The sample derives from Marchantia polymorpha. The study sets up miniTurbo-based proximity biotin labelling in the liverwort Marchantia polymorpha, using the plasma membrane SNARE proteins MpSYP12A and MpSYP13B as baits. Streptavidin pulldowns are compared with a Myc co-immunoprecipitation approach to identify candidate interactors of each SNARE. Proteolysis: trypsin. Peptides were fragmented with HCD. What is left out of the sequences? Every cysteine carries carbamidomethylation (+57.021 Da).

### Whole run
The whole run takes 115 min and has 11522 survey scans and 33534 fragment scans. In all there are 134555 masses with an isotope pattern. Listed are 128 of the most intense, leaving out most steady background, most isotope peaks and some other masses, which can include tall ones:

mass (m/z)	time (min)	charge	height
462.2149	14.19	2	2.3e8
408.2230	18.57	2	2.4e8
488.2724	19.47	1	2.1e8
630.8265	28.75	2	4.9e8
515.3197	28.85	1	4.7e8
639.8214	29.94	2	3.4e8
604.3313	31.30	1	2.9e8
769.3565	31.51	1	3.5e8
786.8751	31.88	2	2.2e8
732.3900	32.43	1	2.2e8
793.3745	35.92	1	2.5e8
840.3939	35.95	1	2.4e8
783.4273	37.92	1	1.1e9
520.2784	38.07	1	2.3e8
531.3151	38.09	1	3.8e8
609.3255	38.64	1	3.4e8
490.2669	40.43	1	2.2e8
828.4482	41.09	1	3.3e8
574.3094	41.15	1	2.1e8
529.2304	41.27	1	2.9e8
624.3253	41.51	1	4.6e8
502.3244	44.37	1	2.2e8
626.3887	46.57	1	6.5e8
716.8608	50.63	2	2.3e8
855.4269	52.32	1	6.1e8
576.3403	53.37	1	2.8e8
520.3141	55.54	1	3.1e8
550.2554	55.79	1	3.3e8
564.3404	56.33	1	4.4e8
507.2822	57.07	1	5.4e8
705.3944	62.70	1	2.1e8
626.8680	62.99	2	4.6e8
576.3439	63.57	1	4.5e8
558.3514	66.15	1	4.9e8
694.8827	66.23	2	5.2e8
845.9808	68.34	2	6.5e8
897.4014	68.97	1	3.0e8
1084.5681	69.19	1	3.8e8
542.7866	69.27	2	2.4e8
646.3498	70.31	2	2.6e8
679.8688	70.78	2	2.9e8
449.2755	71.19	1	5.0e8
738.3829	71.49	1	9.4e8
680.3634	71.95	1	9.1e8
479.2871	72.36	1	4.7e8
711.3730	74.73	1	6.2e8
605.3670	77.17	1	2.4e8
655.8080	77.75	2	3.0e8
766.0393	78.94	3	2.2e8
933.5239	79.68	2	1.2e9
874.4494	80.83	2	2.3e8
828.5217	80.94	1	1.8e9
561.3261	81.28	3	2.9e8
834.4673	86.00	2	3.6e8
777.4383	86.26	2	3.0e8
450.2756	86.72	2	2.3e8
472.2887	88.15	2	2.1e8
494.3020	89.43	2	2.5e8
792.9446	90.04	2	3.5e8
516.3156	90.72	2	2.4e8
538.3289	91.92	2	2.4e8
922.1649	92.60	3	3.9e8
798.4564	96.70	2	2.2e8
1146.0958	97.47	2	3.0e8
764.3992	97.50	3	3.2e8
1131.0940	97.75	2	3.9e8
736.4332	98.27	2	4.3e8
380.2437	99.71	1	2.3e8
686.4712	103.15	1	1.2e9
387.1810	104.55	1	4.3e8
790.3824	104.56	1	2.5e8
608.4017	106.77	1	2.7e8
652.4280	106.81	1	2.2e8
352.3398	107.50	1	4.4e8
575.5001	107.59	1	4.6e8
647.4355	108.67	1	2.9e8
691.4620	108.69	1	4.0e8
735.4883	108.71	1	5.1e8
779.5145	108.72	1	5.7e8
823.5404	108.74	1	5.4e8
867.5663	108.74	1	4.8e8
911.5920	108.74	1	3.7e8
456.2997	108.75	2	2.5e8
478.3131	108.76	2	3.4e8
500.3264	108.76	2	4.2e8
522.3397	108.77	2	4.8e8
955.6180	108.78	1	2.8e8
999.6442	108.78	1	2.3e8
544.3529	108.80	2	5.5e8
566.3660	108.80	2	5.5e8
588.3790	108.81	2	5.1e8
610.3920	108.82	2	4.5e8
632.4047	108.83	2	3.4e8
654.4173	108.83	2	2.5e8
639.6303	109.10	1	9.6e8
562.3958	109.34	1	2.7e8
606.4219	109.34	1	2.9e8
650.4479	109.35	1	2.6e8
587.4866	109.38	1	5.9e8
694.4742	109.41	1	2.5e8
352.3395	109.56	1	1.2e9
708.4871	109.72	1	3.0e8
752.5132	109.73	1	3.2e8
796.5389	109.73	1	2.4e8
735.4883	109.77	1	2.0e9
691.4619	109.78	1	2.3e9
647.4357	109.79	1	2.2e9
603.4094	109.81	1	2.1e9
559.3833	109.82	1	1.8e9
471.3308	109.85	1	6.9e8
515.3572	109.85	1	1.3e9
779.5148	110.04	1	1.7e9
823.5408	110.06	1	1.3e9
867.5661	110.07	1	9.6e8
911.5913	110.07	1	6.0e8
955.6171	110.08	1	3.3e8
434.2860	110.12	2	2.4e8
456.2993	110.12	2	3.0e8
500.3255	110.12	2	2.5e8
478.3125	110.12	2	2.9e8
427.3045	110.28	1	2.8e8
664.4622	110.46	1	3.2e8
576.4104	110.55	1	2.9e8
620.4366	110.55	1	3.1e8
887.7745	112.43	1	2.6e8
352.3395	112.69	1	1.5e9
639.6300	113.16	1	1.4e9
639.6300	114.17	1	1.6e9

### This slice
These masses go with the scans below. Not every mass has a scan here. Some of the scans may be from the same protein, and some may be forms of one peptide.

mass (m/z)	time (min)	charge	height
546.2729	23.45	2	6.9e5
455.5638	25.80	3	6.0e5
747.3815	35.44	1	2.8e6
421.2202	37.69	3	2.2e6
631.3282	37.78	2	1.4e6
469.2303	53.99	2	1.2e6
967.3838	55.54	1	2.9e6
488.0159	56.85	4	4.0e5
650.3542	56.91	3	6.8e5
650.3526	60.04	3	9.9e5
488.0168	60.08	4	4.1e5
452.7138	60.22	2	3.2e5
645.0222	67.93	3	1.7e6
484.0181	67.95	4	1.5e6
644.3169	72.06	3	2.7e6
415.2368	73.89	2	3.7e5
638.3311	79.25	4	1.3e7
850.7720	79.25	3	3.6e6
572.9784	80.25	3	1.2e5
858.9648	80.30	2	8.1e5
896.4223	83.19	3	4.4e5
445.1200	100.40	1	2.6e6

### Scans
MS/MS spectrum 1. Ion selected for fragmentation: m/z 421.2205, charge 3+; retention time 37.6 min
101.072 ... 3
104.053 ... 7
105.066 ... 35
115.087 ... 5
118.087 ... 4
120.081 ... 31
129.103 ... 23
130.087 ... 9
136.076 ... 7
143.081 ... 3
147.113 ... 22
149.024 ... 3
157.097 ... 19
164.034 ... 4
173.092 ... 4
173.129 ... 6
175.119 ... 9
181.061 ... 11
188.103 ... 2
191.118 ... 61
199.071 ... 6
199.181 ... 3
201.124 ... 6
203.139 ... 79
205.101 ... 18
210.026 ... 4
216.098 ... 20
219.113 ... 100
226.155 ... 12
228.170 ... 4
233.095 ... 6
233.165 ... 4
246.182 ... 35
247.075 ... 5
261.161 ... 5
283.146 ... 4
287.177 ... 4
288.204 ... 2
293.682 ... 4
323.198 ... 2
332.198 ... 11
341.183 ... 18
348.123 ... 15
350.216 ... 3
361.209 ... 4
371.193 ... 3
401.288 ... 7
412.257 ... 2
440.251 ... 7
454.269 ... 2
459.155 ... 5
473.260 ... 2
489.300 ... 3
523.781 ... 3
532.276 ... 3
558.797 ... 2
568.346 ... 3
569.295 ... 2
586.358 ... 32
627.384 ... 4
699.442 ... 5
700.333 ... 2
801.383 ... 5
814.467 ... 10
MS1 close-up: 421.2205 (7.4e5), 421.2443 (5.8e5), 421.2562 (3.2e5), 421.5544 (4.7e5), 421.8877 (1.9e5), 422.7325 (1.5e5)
Likeliest peptide: SQTMDIPKDVK
Reliability: 0.99
Also possible: n/a
Protein: Large ribosomal subunit protein uL6 alpha-beta domain-containing protein (AXG93_1913s1940, A0A176WLA8)
Peak identities: 147.113 y1 +K, 246.182 y2 +V, 361.209 y3 +D, 489.300 y4 +K, 586.358 y5 +P, 293.682 y5^2, 699.442 y6 +I, 814.467 y7 +D, 473.260 y8^2 +M, 523.781 y9^2 +T, 216.098 b2 +SQ, 129.103 y1-H2O, 130.087 y1-NH3, 228.170 y2-H2O, 568.346 y5-H2O, 199.071 b2-NH3, 188.103 a2, 341.183 internal PKD, 348.123 internal TMD, 440.251 internal PKDV, 454.269 internal DIPK, 101.072 Imm-Q, 104.053 Imm-M

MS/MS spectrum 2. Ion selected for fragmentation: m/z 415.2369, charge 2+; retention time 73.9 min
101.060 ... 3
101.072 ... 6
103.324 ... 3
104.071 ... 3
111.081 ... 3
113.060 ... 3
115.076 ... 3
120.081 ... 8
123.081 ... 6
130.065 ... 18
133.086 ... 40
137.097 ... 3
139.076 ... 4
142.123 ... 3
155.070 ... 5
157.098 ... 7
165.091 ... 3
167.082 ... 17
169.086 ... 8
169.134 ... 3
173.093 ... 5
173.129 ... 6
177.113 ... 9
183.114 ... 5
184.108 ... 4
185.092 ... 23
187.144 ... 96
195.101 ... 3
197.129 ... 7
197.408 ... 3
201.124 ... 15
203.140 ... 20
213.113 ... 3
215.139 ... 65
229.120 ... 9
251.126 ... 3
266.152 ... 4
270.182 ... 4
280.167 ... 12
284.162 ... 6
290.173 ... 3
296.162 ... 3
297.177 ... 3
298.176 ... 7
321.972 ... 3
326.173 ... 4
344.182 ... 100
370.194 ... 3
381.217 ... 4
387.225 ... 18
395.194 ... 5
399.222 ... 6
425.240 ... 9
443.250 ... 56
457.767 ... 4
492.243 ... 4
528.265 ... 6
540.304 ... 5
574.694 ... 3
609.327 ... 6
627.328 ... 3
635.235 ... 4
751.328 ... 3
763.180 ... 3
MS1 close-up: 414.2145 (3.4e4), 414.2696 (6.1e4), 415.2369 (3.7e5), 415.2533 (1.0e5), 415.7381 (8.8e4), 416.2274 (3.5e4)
Likeliest peptide: none found

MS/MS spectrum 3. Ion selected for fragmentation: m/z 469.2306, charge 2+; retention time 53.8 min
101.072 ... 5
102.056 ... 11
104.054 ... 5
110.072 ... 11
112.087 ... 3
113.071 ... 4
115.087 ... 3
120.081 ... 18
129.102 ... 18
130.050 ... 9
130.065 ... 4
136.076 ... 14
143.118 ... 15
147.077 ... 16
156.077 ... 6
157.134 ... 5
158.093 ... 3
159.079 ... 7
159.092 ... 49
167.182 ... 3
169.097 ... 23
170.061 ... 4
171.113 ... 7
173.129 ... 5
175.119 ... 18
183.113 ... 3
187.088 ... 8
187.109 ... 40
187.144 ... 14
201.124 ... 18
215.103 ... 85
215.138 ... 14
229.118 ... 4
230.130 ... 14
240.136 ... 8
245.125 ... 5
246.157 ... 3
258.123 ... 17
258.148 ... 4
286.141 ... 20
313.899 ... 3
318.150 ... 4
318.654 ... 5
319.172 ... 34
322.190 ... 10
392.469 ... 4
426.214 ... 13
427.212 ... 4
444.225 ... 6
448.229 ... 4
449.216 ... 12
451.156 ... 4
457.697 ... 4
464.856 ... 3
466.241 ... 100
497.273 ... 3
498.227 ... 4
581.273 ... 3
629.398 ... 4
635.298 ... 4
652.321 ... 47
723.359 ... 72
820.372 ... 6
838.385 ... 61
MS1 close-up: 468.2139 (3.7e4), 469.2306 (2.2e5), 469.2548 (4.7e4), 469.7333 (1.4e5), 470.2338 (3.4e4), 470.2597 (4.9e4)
Likeliest peptide: VDAWFGSR
Reliability: 0.99
Also possible: n/a
Protein: Large ribosomal subunit protein uL6 alpha-beta domain-containing protein (AXG93_1913s1940, A0A176WLA8)
Peak identities: 175.119 y1 +R, 319.172 y3 +GS, 466.241 y4 +F, 652.321 y5 +W, 723.359 y6 +A, 838.385 y7 +D, 215.103 b2 +VD, 286.141 b3 +A, 158.093 y1-NH3, 245.125 y2-NH3, 448.229 y4-H2O, 449.216 y4-NH3, 635.298 y5-NH3, 318.150 y5-NH3^2, 820.372 y7-H2O, 187.109 a2, 258.148 a3, 230.130 internal AW-CO, 258.123 internal AW, 112.087 Imm-R-NH3, 120.081 Imm-F, 159.092 Imm-W

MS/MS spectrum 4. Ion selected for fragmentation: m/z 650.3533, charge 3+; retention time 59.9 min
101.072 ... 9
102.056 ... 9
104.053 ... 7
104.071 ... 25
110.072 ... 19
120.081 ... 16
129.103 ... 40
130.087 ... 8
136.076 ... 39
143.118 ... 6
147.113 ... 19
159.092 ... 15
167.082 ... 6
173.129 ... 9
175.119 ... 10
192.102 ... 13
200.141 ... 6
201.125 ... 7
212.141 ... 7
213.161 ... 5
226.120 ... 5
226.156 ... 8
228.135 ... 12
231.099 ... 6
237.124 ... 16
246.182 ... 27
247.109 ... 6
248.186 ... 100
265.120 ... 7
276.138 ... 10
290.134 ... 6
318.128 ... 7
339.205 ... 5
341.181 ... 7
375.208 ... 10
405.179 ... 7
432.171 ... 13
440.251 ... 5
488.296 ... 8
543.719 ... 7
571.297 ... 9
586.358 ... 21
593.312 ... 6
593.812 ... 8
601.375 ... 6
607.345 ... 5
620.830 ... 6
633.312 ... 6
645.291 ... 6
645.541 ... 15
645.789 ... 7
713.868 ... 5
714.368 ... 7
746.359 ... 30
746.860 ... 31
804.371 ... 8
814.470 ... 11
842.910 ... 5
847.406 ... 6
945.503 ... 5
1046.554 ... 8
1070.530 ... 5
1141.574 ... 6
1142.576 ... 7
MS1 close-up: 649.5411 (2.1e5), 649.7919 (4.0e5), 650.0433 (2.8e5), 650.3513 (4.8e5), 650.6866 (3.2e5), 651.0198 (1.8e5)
Relative to scan 1, the neutral mass is about 687.40 Da heavier. The peaks in common include that scan's y1, y2, y5 and y7.
Likeliest peptide: M[+15.9949]KVILSSQTMDIPKDVK
Reliability: 0.99
Also possible: n/a
Protein: Large ribosomal subunit protein uL6 alpha-beta domain-containing protein (AXG93_1913s1940, A0A176WLA8)
Peak identities: 147.113 y1 +K, 246.182 y2 +V, 586.358 y5 +PKD, 814.470 y7 +DI, 945.503 y8 +M, 1046.554 y9 +T, 276.138 b2 +M[+15.9949]K, 375.208 b3 +V, 488.296 b4 +I, 601.375 b5 +L, 129.103 y1-H2O, 130.087 y1-NH3, 212.141 b2-CH4SO, 101.072 Imm-Q, 104.053 Imm-M

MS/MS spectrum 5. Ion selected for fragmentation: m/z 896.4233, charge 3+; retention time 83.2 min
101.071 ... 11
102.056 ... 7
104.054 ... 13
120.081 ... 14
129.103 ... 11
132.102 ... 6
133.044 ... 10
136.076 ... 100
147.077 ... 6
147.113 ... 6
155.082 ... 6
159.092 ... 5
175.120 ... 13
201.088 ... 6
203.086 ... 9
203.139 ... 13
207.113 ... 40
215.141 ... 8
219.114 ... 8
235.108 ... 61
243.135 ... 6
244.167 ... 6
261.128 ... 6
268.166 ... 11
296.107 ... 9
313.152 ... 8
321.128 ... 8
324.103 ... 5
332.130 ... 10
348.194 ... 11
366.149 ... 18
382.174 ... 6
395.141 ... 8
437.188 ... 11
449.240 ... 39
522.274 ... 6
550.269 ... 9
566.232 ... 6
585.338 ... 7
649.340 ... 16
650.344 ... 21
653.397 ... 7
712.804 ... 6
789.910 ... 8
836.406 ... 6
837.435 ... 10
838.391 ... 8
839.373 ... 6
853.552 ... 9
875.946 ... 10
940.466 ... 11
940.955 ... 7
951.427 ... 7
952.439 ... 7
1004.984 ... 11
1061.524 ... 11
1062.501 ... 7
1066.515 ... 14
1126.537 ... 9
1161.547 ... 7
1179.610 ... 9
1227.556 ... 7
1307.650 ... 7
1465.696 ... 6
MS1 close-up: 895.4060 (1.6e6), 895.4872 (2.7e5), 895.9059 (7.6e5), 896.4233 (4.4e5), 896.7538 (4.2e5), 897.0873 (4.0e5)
Likeliest peptide: YAMAELEEGDISAQLNDYEELKR
Reliability: 0.99
Also possible: n/a
Protein: Light-independent protochlorophyllide reductase subunit N (chlN, P26156)
Peak identities: 175.120 y1 +R, 837.435 y6, 1066.515 y8 +ND, 1179.610 y9 +L, 1307.650 y10 +Q, 789.910 y13^2 +ISA, 875.946 y15^2 +GD, 940.466 y16^2 +E, 1004.984 y17^2 +E, 1061.524 y18^2 +L, 1161.547 y20^2 +AE, 235.108 b2 +YA, 366.149 b3 +M, 437.188 b4 +A, 566.232 b5 +E, 207.113 a2, 201.088 internal AE, 203.086 internal AM, 215.141 internal EL-CO, 243.135 internal EL, 332.130 internal MAE, 101.071 Imm-Q, 102.056 Imm-E, 104.054 Imm-M, 136.076 Imm-Y

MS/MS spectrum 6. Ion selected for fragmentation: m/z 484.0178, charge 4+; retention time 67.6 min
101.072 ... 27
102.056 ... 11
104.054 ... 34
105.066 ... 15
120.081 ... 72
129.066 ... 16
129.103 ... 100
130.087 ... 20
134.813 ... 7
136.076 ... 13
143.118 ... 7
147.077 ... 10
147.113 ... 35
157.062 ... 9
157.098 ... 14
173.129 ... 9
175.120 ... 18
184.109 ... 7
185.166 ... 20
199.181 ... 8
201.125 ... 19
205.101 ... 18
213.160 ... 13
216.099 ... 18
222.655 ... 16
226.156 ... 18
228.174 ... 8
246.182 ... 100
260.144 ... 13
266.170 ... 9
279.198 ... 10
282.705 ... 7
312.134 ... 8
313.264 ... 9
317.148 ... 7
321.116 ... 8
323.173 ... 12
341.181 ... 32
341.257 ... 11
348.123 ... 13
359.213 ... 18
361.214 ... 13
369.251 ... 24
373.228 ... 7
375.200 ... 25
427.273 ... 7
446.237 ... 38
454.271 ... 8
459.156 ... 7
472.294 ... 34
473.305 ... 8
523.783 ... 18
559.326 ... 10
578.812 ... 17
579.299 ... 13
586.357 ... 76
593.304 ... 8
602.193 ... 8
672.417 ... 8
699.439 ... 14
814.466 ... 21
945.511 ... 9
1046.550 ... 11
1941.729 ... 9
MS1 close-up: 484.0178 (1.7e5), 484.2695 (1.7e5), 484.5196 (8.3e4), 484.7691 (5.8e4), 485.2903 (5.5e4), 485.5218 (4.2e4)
Relative to scan 4, the neutral mass is about 16.00 Da lighter. Shared peaks include that scan's y1, y2, y5, y7, y8 and y9. Shifted by that mass: scan 4's b2 to 260.144, b3 to 359.213, b4 to 472.294.
Likeliest peptide: MKVILSSQTMDIPKDVK
Reliability: 0.99
Also possible: n/a
Protein: Large ribosomal subunit protein uL6 alpha-beta domain-containing protein (AXG93_1913s1940, A0A176WLA8)
Peak identities: 147.113 y1 +K, 246.182 y2 +V, 361.214 y3 +D, 586.357 y5 +PK, 699.439 y6 +I, 814.466 y7 +D, 945.511 y8 +M, 1046.550 y9 +T, 523.783 y9^2, 260.144 b2 +MK, 359.213 b3 +V, 472.294 b4 +I, 672.417 b6 +LS, 129.103 y1-H2O, 130.087 y1-NH3, 578.812 y10-H2O^2, 579.299 y10-NH3^2, 317.148 internal SQT, 341.181 internal PKD, 341.257 internal KVI, 348.123 internal TMD, 101.072 Imm-Q, 104.054 Imm-M

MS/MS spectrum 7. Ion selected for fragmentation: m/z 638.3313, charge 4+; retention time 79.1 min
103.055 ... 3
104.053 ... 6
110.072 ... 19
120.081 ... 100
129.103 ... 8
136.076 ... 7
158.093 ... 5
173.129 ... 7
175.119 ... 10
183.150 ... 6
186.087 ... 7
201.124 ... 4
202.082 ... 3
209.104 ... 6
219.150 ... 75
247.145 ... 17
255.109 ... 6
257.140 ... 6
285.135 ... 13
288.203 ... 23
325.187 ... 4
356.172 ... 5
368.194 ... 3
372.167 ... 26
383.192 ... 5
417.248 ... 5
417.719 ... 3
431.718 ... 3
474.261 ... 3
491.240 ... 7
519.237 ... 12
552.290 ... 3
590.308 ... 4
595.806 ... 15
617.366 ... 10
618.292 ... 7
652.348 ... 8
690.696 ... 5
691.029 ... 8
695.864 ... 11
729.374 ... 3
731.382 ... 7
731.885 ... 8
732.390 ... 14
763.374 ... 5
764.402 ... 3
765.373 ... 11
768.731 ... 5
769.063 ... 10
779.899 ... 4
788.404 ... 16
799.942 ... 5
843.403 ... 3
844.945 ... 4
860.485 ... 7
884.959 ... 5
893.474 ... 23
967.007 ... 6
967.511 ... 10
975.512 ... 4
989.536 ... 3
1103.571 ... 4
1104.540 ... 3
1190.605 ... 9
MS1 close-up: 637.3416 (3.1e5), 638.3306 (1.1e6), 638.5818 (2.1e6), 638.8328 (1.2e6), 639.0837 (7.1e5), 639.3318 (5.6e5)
Likeliest peptide: FVYAHFPINASISNEKDSIEIR
Reliability: 0.99
Also possible: n/a
Protein: Large ribosomal subunit protein uL6 alpha-beta domain-containing protein (AXG93_1913s1940, A0A176WLA8)
Peak identities: 175.119 y1 +R, 288.203 y2 +I, 417.248 y3 +E, 617.366 y5 +SI, 732.390 y6 +D, 860.485 y7 +K, 989.536 y8 +E, 1103.571 y9 +N, 552.290 y9^2, 1190.605 y10 +S, 595.806 y10^2, 652.348 y11^2 +I, 695.864 y12^2 +S, 731.382 y13^2 +A, 788.404 y14^2 +N, 844.945 y15^2 +I, 893.474 y16^2 +P, 967.007 y17^2 +F, 690.696 y18^3 +H, 768.731 y20^3 +YA, 247.145 b2 +FV, 765.373 b6, 383.192 b6^2, 431.718 b7^2 +P, 975.512 b8 +I, 158.093 y1-NH3, 779.899 y14-NH3^2, 884.959 y16-NH3^2, 219.150 a2, 173.129 internal SI-CO, 186.087 internal NA, 201.124 internal SI, 202.082 internal SN, 209.104 internal AH, 257.140 internal HF-CO, 285.135 internal HF, 325.187 internal PIN, 356.172 internal AHF, 372.167 internal YAH, 519.237 internal YAHF, 110.072 Imm-H, 120.081 Imm-F, 136.076 Imm-Y, 691.029 y18^3 iso1, 731.885 y13^2 iso1, 769.063 y20^3 iso1, 967.511 y17^2 iso1

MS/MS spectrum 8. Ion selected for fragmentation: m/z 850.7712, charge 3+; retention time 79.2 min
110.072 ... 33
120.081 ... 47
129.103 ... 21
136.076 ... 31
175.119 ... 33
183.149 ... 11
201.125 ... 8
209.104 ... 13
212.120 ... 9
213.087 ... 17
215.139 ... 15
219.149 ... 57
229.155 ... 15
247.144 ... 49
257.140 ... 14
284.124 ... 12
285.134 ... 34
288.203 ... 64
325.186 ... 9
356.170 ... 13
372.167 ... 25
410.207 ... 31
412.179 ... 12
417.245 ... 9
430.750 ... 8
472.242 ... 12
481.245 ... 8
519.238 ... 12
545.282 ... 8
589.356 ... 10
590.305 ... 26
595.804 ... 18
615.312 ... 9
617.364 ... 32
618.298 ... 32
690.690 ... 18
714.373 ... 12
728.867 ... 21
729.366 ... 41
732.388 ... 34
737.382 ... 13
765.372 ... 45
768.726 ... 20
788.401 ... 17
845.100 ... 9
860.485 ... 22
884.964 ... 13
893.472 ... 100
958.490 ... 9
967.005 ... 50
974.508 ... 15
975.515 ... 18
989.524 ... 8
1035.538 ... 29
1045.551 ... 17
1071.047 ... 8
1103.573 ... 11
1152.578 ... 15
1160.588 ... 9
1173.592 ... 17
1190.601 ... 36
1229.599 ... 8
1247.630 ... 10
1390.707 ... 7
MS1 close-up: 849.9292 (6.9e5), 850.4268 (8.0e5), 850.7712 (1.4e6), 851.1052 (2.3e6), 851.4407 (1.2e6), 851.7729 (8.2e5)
Same neutral mass as scan 7, at another charge and at about the same time. The peaks in common include that scan's y8, y9, y10, y10^2, y14^2, y16^2, y17^2 and y20^3.
Likeliest peptide: FVYAHFPINASISNEKDSIEIR
Reliability: 0.99
Also possible: n/a
Protein: Large ribosomal subunit protein uL6 alpha-beta domain-containing protein (AXG93_1913s1940, A0A176WLA8)
Peak identities: 175.119 y1 +R, 288.203 y2 +I, 417.245 y3 +E, 617.364 y5 +SI, 732.388 y6 +D, 860.485 y7 +K, 430.750 y7^2, 989.524 y8 +E, 1103.573 y9 +N, 1190.601 y10 +S, 595.804 y10^2, 1390.707 y12 +SI, 788.401 y14^2 +NA, 893.472 y16^2 +PI, 967.005 y17^2 +F, 1035.538 y18^2 +H, 1071.047 y19^2 +A, 1152.578 y20^2 +Y, 768.726 y20^3, 247.144 b2 +FV, 410.207 b3 +Y, 481.245 b4 +A, 618.298 b5 +H, 765.372 b6 +F, 975.515 b8 +PI, 545.282 b9^2 +N, 1160.588 b10 +A, 1247.630 b11 +S, 714.373 y6-H2O, 884.964 y16-NH3^2, 958.490 y17-NH3^2, 1229.599 b11-H2O, 615.312 b11-H2O^2, 219.149 a2, 590.305 a5, 737.382 a6, 845.100 prec-NH3^3, 201.125 internal SI, 209.104 internal AH, 257.140 internal HF-CO, 285.134 internal HF, 325.186 internal PIN, 356.170 internal AHF, 372.167 internal YAH, 519.238 internal YAHF, 110.072 Imm-H, 120.081 Imm-F, 136.076 Imm-Y

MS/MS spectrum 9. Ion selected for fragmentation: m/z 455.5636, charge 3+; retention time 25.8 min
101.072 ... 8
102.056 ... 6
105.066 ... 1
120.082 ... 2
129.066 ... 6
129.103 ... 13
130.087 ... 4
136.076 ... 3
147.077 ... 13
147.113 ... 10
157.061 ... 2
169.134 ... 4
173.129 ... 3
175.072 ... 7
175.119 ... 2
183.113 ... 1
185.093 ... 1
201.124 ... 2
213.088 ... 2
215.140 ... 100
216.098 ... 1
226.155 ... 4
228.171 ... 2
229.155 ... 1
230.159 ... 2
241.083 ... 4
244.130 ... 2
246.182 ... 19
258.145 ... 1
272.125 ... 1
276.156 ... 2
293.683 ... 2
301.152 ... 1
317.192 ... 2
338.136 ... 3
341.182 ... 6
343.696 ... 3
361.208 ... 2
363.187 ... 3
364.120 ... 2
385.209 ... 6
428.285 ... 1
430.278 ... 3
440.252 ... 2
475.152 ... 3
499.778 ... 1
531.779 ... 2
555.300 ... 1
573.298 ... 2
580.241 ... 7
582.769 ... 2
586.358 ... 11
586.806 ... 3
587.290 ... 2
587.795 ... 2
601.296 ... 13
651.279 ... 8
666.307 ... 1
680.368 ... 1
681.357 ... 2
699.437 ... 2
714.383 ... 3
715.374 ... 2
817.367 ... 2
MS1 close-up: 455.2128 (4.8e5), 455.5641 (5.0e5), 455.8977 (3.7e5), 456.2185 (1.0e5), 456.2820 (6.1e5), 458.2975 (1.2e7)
Compared with scan 4, this peptide measures about 584.37 Da lighter. Shared peaks include scan 4's y1, y2 and y5.
Likeliest peptide: SSQTM[+15.9949]DIPKDVK
Reliability: 0.99
Also possible: n/a
Protein: Large ribosomal subunit protein uL6 alpha-beta domain-containing protein (AXG93_1913s1940, A0A176WLA8)
Peak identities: 147.113 y1 +K, 246.182 y2 +V, 361.208 y3 +D, 586.358 y5 +PK, 293.683 y5^2, 699.437 y6 +I, 531.779 y9^2 +TM[+15.9949]D, 175.072 b2 +SS, 129.103 y1-H2O, 130.087 y1-NH3, 228.171 y2-H2O, 229.155 y2-NH3, 499.778 y9-CH4SO^2, 586.806 y10-H2O^2, 587.290 y10-NH3^2, 157.061 b2-H2O, 147.077 a2, 341.182 internal PKD, 364.120 internal TM[+15.9949]D, 440.252 internal PKDV, 101.072 Imm-Q, 587.795 y10-NH3^2 iso1

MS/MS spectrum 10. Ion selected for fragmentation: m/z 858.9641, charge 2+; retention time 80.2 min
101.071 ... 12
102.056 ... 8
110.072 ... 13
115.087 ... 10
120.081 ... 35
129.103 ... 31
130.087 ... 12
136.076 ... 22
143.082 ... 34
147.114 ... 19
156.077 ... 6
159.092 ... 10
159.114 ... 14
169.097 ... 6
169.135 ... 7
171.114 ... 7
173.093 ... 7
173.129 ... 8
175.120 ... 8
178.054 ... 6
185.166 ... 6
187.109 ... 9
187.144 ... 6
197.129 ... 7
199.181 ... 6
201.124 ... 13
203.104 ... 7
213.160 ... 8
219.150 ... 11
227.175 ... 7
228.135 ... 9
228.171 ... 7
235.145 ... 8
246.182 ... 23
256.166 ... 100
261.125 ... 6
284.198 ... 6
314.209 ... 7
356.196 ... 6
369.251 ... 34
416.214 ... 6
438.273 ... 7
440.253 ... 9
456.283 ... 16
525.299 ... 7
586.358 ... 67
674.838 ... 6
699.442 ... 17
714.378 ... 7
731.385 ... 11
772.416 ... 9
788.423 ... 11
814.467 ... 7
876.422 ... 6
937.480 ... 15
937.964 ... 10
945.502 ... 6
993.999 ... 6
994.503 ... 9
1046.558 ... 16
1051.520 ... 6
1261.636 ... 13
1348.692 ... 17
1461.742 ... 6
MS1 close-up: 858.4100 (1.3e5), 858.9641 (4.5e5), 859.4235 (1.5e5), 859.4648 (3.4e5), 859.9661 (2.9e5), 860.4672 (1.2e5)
Relative to scan 6, the neutral mass is about 216.13 Da lighter. The peaks in common include that scan's y1, y2, y5, y6, y7, y8 and y9. Shifted by that mass: that scan's b3 to 143.082 (b1 here), b4 to 256.166 (b2 here), b6 to 456.283 (b4 here).
Likeliest peptide: [+43.0058]-VILSSQTMDIPKDVK
Reliability: 0.85
Also possible: n/a
Protein: Large ribosomal subunit protein uL6 alpha-beta domain-containing protein (AXG93_1913s1940, A0A176WLA8)
Peak identities: 147.114 y1 +K, 246.182 y2 +V, 586.358 y5 +PKD, 699.442 y6 +I, 814.467 y7 +D, 945.502 y8 +M, 1046.558 y9 +T, 1261.636 y11 +SQ, 1348.692 y12 +S, 674.838 y12^2, 731.385 y13^2 +L, 143.082 b1 +[+43.0058]-V, 256.166 b2 +I, 369.251 b3 +L, 456.283 b4 +S, 772.416 b7 +SQT, 129.103 y1-H2O, 130.087 y1-NH3, 438.273 b4-H2O, 525.299 b5-H2O, 115.087 a1, 228.171 a2, 173.129 internal LS-CO, 199.181 internal IL-CO, 201.124 internal LS, 227.175 internal IL, 314.209 internal ILS, 416.214 internal LSSQ, 440.253 internal PKDV, 101.071 Imm-Q

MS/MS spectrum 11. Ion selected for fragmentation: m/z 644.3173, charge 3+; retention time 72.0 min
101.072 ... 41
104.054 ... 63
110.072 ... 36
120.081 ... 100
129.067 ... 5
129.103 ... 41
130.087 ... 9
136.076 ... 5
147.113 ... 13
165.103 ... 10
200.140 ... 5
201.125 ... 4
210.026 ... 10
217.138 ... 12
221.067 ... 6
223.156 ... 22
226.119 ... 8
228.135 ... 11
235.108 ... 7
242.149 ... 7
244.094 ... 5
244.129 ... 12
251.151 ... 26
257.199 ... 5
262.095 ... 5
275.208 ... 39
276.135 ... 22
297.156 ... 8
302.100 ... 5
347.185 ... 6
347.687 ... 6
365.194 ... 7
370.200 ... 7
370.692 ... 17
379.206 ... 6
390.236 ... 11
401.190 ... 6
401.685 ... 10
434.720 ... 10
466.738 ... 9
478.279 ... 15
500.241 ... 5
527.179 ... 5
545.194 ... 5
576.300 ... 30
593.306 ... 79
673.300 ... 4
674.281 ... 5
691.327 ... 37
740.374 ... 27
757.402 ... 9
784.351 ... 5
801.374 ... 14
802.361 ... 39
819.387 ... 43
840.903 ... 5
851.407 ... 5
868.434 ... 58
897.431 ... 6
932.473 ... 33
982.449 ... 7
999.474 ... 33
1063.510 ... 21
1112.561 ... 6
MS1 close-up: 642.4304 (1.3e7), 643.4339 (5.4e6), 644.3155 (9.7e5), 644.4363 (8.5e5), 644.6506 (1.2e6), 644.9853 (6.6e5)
Likeliest peptide: HLNLDFQMIQDGEDKK
Reliability: 0.99
Also possible: n/a
Protein: Large ribosomal subunit protein uL6 alpha-beta domain-containing protein (AXG93_1913s1940, A0A176WLA8)
Peak identities: 147.113 y1 +K, 275.208 y2 +K, 390.236 y3 +D, 576.300 y5 +GE, 691.327 y6 +D, 819.387 y7 +Q, 932.473 y8 +I, 466.738 y8^2, 1063.510 y9 +M, 840.903 y14^2, 251.151 b2 +HL, 365.194 b3 +N, 478.279 b4 +L, 593.306 b5 +D, 297.156 b5^2, 740.374 b6 +F, 370.692 b6^2, 868.434 b7 +Q, 434.720 b7^2, 999.474 b8 +M, 500.241 b8^2, 1112.561 b9 +I, 129.103 y1-H2O, 130.087 y1-NH3, 257.199 y2-H2O, 801.374 y7-H2O, 802.361 y7-NH3, 401.190 y7-H2O^2, 401.685 y7-NH3^2, 347.185 b3-H2O, 851.407 b7-NH3, 982.449 b8-NH3, 223.156 a2, 200.140 internal LN-CO, 228.135 internal LN, 242.149 internal IQ, 244.094 internal QD, 244.129 internal DK, 276.135 internal FQ, 302.100 internal DGE, 101.072 Imm-Q, 104.054 Imm-M, 110.072 Imm-H, 120.081 Imm-F

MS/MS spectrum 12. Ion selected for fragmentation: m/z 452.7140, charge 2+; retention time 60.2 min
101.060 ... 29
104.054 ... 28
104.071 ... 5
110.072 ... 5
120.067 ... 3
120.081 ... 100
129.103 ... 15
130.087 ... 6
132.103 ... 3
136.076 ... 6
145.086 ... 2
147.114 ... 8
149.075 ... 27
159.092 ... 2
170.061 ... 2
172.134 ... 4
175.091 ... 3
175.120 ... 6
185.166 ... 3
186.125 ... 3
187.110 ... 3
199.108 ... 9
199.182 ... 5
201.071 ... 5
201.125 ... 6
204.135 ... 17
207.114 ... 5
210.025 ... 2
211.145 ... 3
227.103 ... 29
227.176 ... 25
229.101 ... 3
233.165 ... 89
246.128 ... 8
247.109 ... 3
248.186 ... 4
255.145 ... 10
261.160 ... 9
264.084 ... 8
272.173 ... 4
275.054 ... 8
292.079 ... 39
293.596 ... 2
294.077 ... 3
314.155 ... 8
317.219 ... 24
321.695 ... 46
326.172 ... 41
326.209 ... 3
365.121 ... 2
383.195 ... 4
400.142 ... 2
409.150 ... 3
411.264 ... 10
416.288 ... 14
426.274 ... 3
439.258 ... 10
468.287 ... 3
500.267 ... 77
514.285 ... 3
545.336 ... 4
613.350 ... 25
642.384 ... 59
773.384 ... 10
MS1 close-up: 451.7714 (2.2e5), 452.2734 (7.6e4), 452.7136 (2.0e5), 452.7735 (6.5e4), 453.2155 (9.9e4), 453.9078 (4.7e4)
Likeliest peptide: MCIPMPR
Reliability: 0.85
Also possible: n/a
Protein: Light-independent protochlorophyllide reductase subunit N (chlN, P26156)
Peak identities: 175.120 y1 +R, 272.173 y2 +P, 500.267 y4 +PM, 613.350 y5 +I, 773.384 y6 +C, 292.079 b2 +MC, 255.145 y2-NH3, 264.084 a2, 104.054 Imm-M

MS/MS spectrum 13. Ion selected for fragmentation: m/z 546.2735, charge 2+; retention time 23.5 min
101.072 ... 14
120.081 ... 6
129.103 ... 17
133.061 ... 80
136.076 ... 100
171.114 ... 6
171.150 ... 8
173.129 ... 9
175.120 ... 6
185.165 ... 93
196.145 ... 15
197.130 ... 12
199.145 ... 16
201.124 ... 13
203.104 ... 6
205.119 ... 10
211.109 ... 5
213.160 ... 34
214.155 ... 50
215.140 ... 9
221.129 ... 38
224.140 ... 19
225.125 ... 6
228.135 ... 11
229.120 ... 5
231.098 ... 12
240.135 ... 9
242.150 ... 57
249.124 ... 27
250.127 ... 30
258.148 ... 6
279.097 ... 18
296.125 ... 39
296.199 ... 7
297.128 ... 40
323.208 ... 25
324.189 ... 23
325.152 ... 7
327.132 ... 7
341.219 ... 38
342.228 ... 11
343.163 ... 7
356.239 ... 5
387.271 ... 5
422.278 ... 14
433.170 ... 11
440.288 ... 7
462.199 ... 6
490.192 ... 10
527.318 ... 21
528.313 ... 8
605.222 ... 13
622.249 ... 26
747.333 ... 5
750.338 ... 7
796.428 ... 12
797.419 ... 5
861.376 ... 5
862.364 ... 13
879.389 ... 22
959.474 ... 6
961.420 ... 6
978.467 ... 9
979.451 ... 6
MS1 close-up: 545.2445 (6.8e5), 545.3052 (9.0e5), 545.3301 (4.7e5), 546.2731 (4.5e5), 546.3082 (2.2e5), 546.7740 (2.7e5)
Likeliest peptide: IVEKPDNYN
Reliability: 0.99
Also possible: n/a
Protein: Light-independent protochlorophyllide reductase subunit N (chlN, P26156)
Peak identities: 133.061 y1 +N, 296.125 y2 +Y, 622.249 y5 +PDN, 750.338 y6 +K, 879.389 y7 +E, 978.467 y8 +V, 213.160 b2 +IV, 796.428 b7, 959.474 b8 +Y, 279.097 y2-NH3, 605.222 y5-NH3, 861.376 y7-H2O, 862.364 y7-NH3, 961.420 y8-NH3, 324.189 b3-H2O, 185.165 a2, 201.124 internal VE-CO, 211.109 internal VE-H2O, 229.120 internal VE, 240.135 internal EK-H2O, 258.148 internal EK, 327.132 internal PDN, 490.192 internal PDNY, 136.076 Imm-Y

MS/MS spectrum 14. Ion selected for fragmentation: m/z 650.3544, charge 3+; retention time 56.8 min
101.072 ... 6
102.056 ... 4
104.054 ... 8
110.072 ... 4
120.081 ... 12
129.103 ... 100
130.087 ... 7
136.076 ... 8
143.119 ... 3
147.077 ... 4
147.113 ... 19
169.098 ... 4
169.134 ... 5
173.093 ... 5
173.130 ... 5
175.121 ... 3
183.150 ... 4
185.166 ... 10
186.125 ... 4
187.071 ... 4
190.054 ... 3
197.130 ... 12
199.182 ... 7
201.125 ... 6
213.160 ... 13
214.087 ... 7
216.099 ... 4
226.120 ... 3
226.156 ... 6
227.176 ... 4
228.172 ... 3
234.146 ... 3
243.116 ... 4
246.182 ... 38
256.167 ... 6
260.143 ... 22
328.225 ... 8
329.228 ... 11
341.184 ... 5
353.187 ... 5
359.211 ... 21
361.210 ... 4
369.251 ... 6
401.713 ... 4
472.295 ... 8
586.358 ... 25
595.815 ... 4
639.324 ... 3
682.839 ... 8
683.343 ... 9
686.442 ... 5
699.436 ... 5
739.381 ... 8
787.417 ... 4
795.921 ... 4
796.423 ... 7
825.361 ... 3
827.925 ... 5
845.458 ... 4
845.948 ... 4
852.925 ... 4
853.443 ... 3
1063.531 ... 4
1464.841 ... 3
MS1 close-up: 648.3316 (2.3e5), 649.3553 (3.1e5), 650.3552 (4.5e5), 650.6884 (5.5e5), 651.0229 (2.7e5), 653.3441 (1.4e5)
The same precursor as scan 4, but 3 min earlier. A modification may sit on another residue here, which would move the fragments between the two sites. The peaks in common include that scan's y1, y2 and y5.
Likeliest peptide: MKVILSSQTM[+15.9949]DIPKDVK
Reliability: 0.99
Also possible: n/a
Protein: Large ribosomal subunit protein uL6 alpha-beta domain-containing protein (AXG93_1913s1940, A0A176WLA8)
Peak identities: 147.113 y1 +K, 246.182 y2 +V, 361.210 y3 +D, 586.358 y5 +PK, 699.436 y6 +I, 595.815 y10^2, 639.324 y11^2 +S, 682.839 y12^2 +S, 739.381 y13^2 +L, 795.921 y14^2 +I, 845.458 y15^2 +V, 260.143 b2 +MK, 359.211 b3 +V, 472.295 b4 +I, 129.103 y1-H2O, 130.087 y1-NH3, 228.172 y2-H2O, 787.417 y14-NH3^2, 243.116 b2-NH3, 341.184 internal PKD, 101.072 Imm-Q, 104.054 Imm-M, 683.343 y12^2 iso1, 796.423 y14^2 iso1

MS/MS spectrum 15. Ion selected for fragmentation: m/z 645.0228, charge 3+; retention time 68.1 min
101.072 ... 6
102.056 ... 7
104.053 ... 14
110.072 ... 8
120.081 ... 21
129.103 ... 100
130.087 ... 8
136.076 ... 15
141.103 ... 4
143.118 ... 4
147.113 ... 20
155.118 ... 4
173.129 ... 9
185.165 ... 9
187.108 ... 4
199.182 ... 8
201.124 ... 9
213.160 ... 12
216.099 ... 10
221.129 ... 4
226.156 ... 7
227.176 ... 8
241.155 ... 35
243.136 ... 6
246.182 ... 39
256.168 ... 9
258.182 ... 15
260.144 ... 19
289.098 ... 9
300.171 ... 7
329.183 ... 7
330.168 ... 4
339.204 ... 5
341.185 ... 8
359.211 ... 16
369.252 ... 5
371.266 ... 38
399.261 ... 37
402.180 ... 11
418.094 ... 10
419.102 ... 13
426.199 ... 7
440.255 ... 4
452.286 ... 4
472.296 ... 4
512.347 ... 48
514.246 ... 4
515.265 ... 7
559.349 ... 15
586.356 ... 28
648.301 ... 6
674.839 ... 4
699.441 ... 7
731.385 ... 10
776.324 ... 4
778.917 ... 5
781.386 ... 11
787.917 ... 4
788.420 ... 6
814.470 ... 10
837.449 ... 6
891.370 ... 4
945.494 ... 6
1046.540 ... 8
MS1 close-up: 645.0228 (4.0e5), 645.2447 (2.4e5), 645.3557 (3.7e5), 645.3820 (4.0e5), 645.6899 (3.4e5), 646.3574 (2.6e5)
The same neutral mass as scan 6, in a different charge state and at about the same time. The peaks in common include scan 6's b2, b3, b4, y1, y2, y5, y6 and y7.
Likeliest peptide: MKVILSSQTMDIPKDVK
Reliability: 0.99
Also possible: n/a
Protein: Large ribosomal subunit protein uL6 alpha-beta domain-containing protein (AXG93_1913s1940, A0A176WLA8)
Peak identities: 147.113 y1 +K, 246.182 y2 +V, 586.356 y5 +PKD, 699.441 y6 +I, 814.470 y7 +D, 674.839 y12^2, 731.385 y13^2 +L, 787.917 y14^2 +I, 260.144 b2 +MK, 359.211 b3 +V, 472.296 b4 +I, 129.103 y1-H2O, 130.087 y1-NH3, 515.265 y9-NH3^2, 778.917 y14-H2O^2, 341.185 internal PKD, 101.072 Imm-Q, 104.053 Imm-M, 788.420 y14^2 iso1

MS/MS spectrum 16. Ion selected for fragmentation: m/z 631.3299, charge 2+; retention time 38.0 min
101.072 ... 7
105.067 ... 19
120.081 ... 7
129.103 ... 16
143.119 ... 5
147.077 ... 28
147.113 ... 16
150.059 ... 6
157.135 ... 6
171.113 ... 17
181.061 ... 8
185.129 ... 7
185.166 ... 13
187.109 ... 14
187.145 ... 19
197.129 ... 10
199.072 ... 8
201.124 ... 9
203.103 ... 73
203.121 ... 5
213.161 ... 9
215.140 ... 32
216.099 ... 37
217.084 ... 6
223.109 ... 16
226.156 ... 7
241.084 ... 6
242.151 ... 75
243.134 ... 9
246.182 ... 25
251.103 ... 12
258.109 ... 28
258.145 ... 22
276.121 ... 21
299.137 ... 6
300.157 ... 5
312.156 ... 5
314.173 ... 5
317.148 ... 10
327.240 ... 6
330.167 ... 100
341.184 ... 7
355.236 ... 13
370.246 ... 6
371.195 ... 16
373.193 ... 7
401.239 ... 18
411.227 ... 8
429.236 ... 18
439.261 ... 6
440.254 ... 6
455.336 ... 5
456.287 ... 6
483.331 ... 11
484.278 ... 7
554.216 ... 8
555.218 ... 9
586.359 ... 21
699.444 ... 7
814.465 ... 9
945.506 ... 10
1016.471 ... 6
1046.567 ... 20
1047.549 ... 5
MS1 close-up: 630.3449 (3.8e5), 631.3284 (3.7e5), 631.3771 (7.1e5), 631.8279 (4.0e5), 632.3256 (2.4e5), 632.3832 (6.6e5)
Same neutral mass as scan 1, in a different charge state and at about the same time. Shared peaks include scan 1's b2, y1, y2, y5, y6 and y7.
Likeliest peptide: SQTMDIPKDVK
Reliability: 0.99
Also possible: n/a
Protein: Large ribosomal subunit protein uL6 alpha-beta domain-containing protein (AXG93_1913s1940, A0A176WLA8)
Peak identities: 147.113 y1 +K, 246.182 y2 +V, 586.359 y5 +PKD, 699.444 y6 +I, 814.465 y7 +D, 945.506 y8 +M, 1046.567 y9 +T, 216.099 b2 +SQ, 317.148 b3 +T, 1016.471 b9, 129.103 y1-H2O, 199.072 b2-NH3, 299.137 b3-H2O, 101.072 Imm-Q

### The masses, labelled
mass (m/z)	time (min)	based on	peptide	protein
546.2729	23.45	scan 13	IVEKPDNYN	chlN
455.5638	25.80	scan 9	SSQTM[+15.9949]DIPKDVK	Large ribosomal subunit protein uL6 alpha-beta domain-containing protein (A0A176WLA8)
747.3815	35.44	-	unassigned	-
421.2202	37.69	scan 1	SQTMDIPKDVK	Large ribosomal subunit protein uL6 alpha-beta domain-containing protein (A0A176WLA8)
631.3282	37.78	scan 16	SQTMDIPKDVK	Large ribosomal subunit protein uL6 alpha-beta domain-containing protein (A0A176WLA8)
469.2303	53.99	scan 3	VDAWFGSR	Large ribosomal subunit protein uL6 alpha-beta domain-containing protein (A0A176WLA8)
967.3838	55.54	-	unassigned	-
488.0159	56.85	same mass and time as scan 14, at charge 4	MKVILSSQTM[+15.9949]DIPKDVK	Large ribosomal subunit protein uL6 alpha-beta domain-containing protein (A0A176WLA8)
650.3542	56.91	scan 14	MKVILSSQTM[+15.9949]DIPKDVK	Large ribosomal subunit protein uL6 alpha-beta domain-containing protein (A0A176WLA8)
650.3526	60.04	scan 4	M[+15.9949]KVILSSQTMDIPKDVK	Large ribosomal subunit protein uL6 alpha-beta domain-containing protein (A0A176WLA8)
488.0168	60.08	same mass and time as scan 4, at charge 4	M[+15.9949]KVILSSQTMDIPKDVK	Large ribosomal subunit protein uL6 alpha-beta domain-containing protein (A0A176WLA8)
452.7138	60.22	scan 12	MCIPMPR	chlN
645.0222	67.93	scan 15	MKVILSSQTMDIPKDVK	Large ribosomal subunit protein uL6 alpha-beta domain-containing protein (A0A176WLA8)
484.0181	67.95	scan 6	MKVILSSQTMDIPKDVK	Large ribosomal subunit protein uL6 alpha-beta domain-containing protein (A0A176WLA8)
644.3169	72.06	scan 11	HLNLDFQMIQDGEDKK	Large ribosomal subunit protein uL6 alpha-beta domain-containing protein (A0A176WLA8)
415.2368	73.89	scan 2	unassigned	-
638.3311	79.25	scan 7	FVYAHFPINASISNEKDSIEIR	Large ribosomal subunit protein uL6 alpha-beta domain-containing protein (A0A176WLA8)
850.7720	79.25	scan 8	FVYAHFPINASISNEKDSIEIR	Large ribosomal subunit protein uL6 alpha-beta domain-containing protein (A0A176WLA8)
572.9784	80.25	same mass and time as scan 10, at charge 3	[+43.0058]-VILSSQTMDIPKDVK	Large ribosomal subunit protein uL6 alpha-beta domain-containing protein (A0A176WLA8)
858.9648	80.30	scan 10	[+43.0058]-VILSSQTMDIPKDVK	Large ribosomal subunit protein uL6 alpha-beta domain-containing protein (A0A176WLA8)
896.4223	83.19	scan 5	YAMAELEEGDISAQLNDYEELKR	chlN
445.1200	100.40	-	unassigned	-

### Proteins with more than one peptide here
- Scans 1, 3, 4, 6, 7, 8, 9, 10, 11, 14, 15 and 16: 7 peptides of Large ribosomal subunit protein uL6 alpha-beta domain-containing protein (AXG93_1913s1940, A0A176WLA8). These scans cover residues 1-17, 40-55, 58-65 and 95-116 of its 192 residues.
- Scans 5, 12 and 13: 3 peptides of Light-independent protochlorophyllide reductase subunit N (chlN, P26156). These scans cover residues 65-87 and 372-387 of its 465 residues.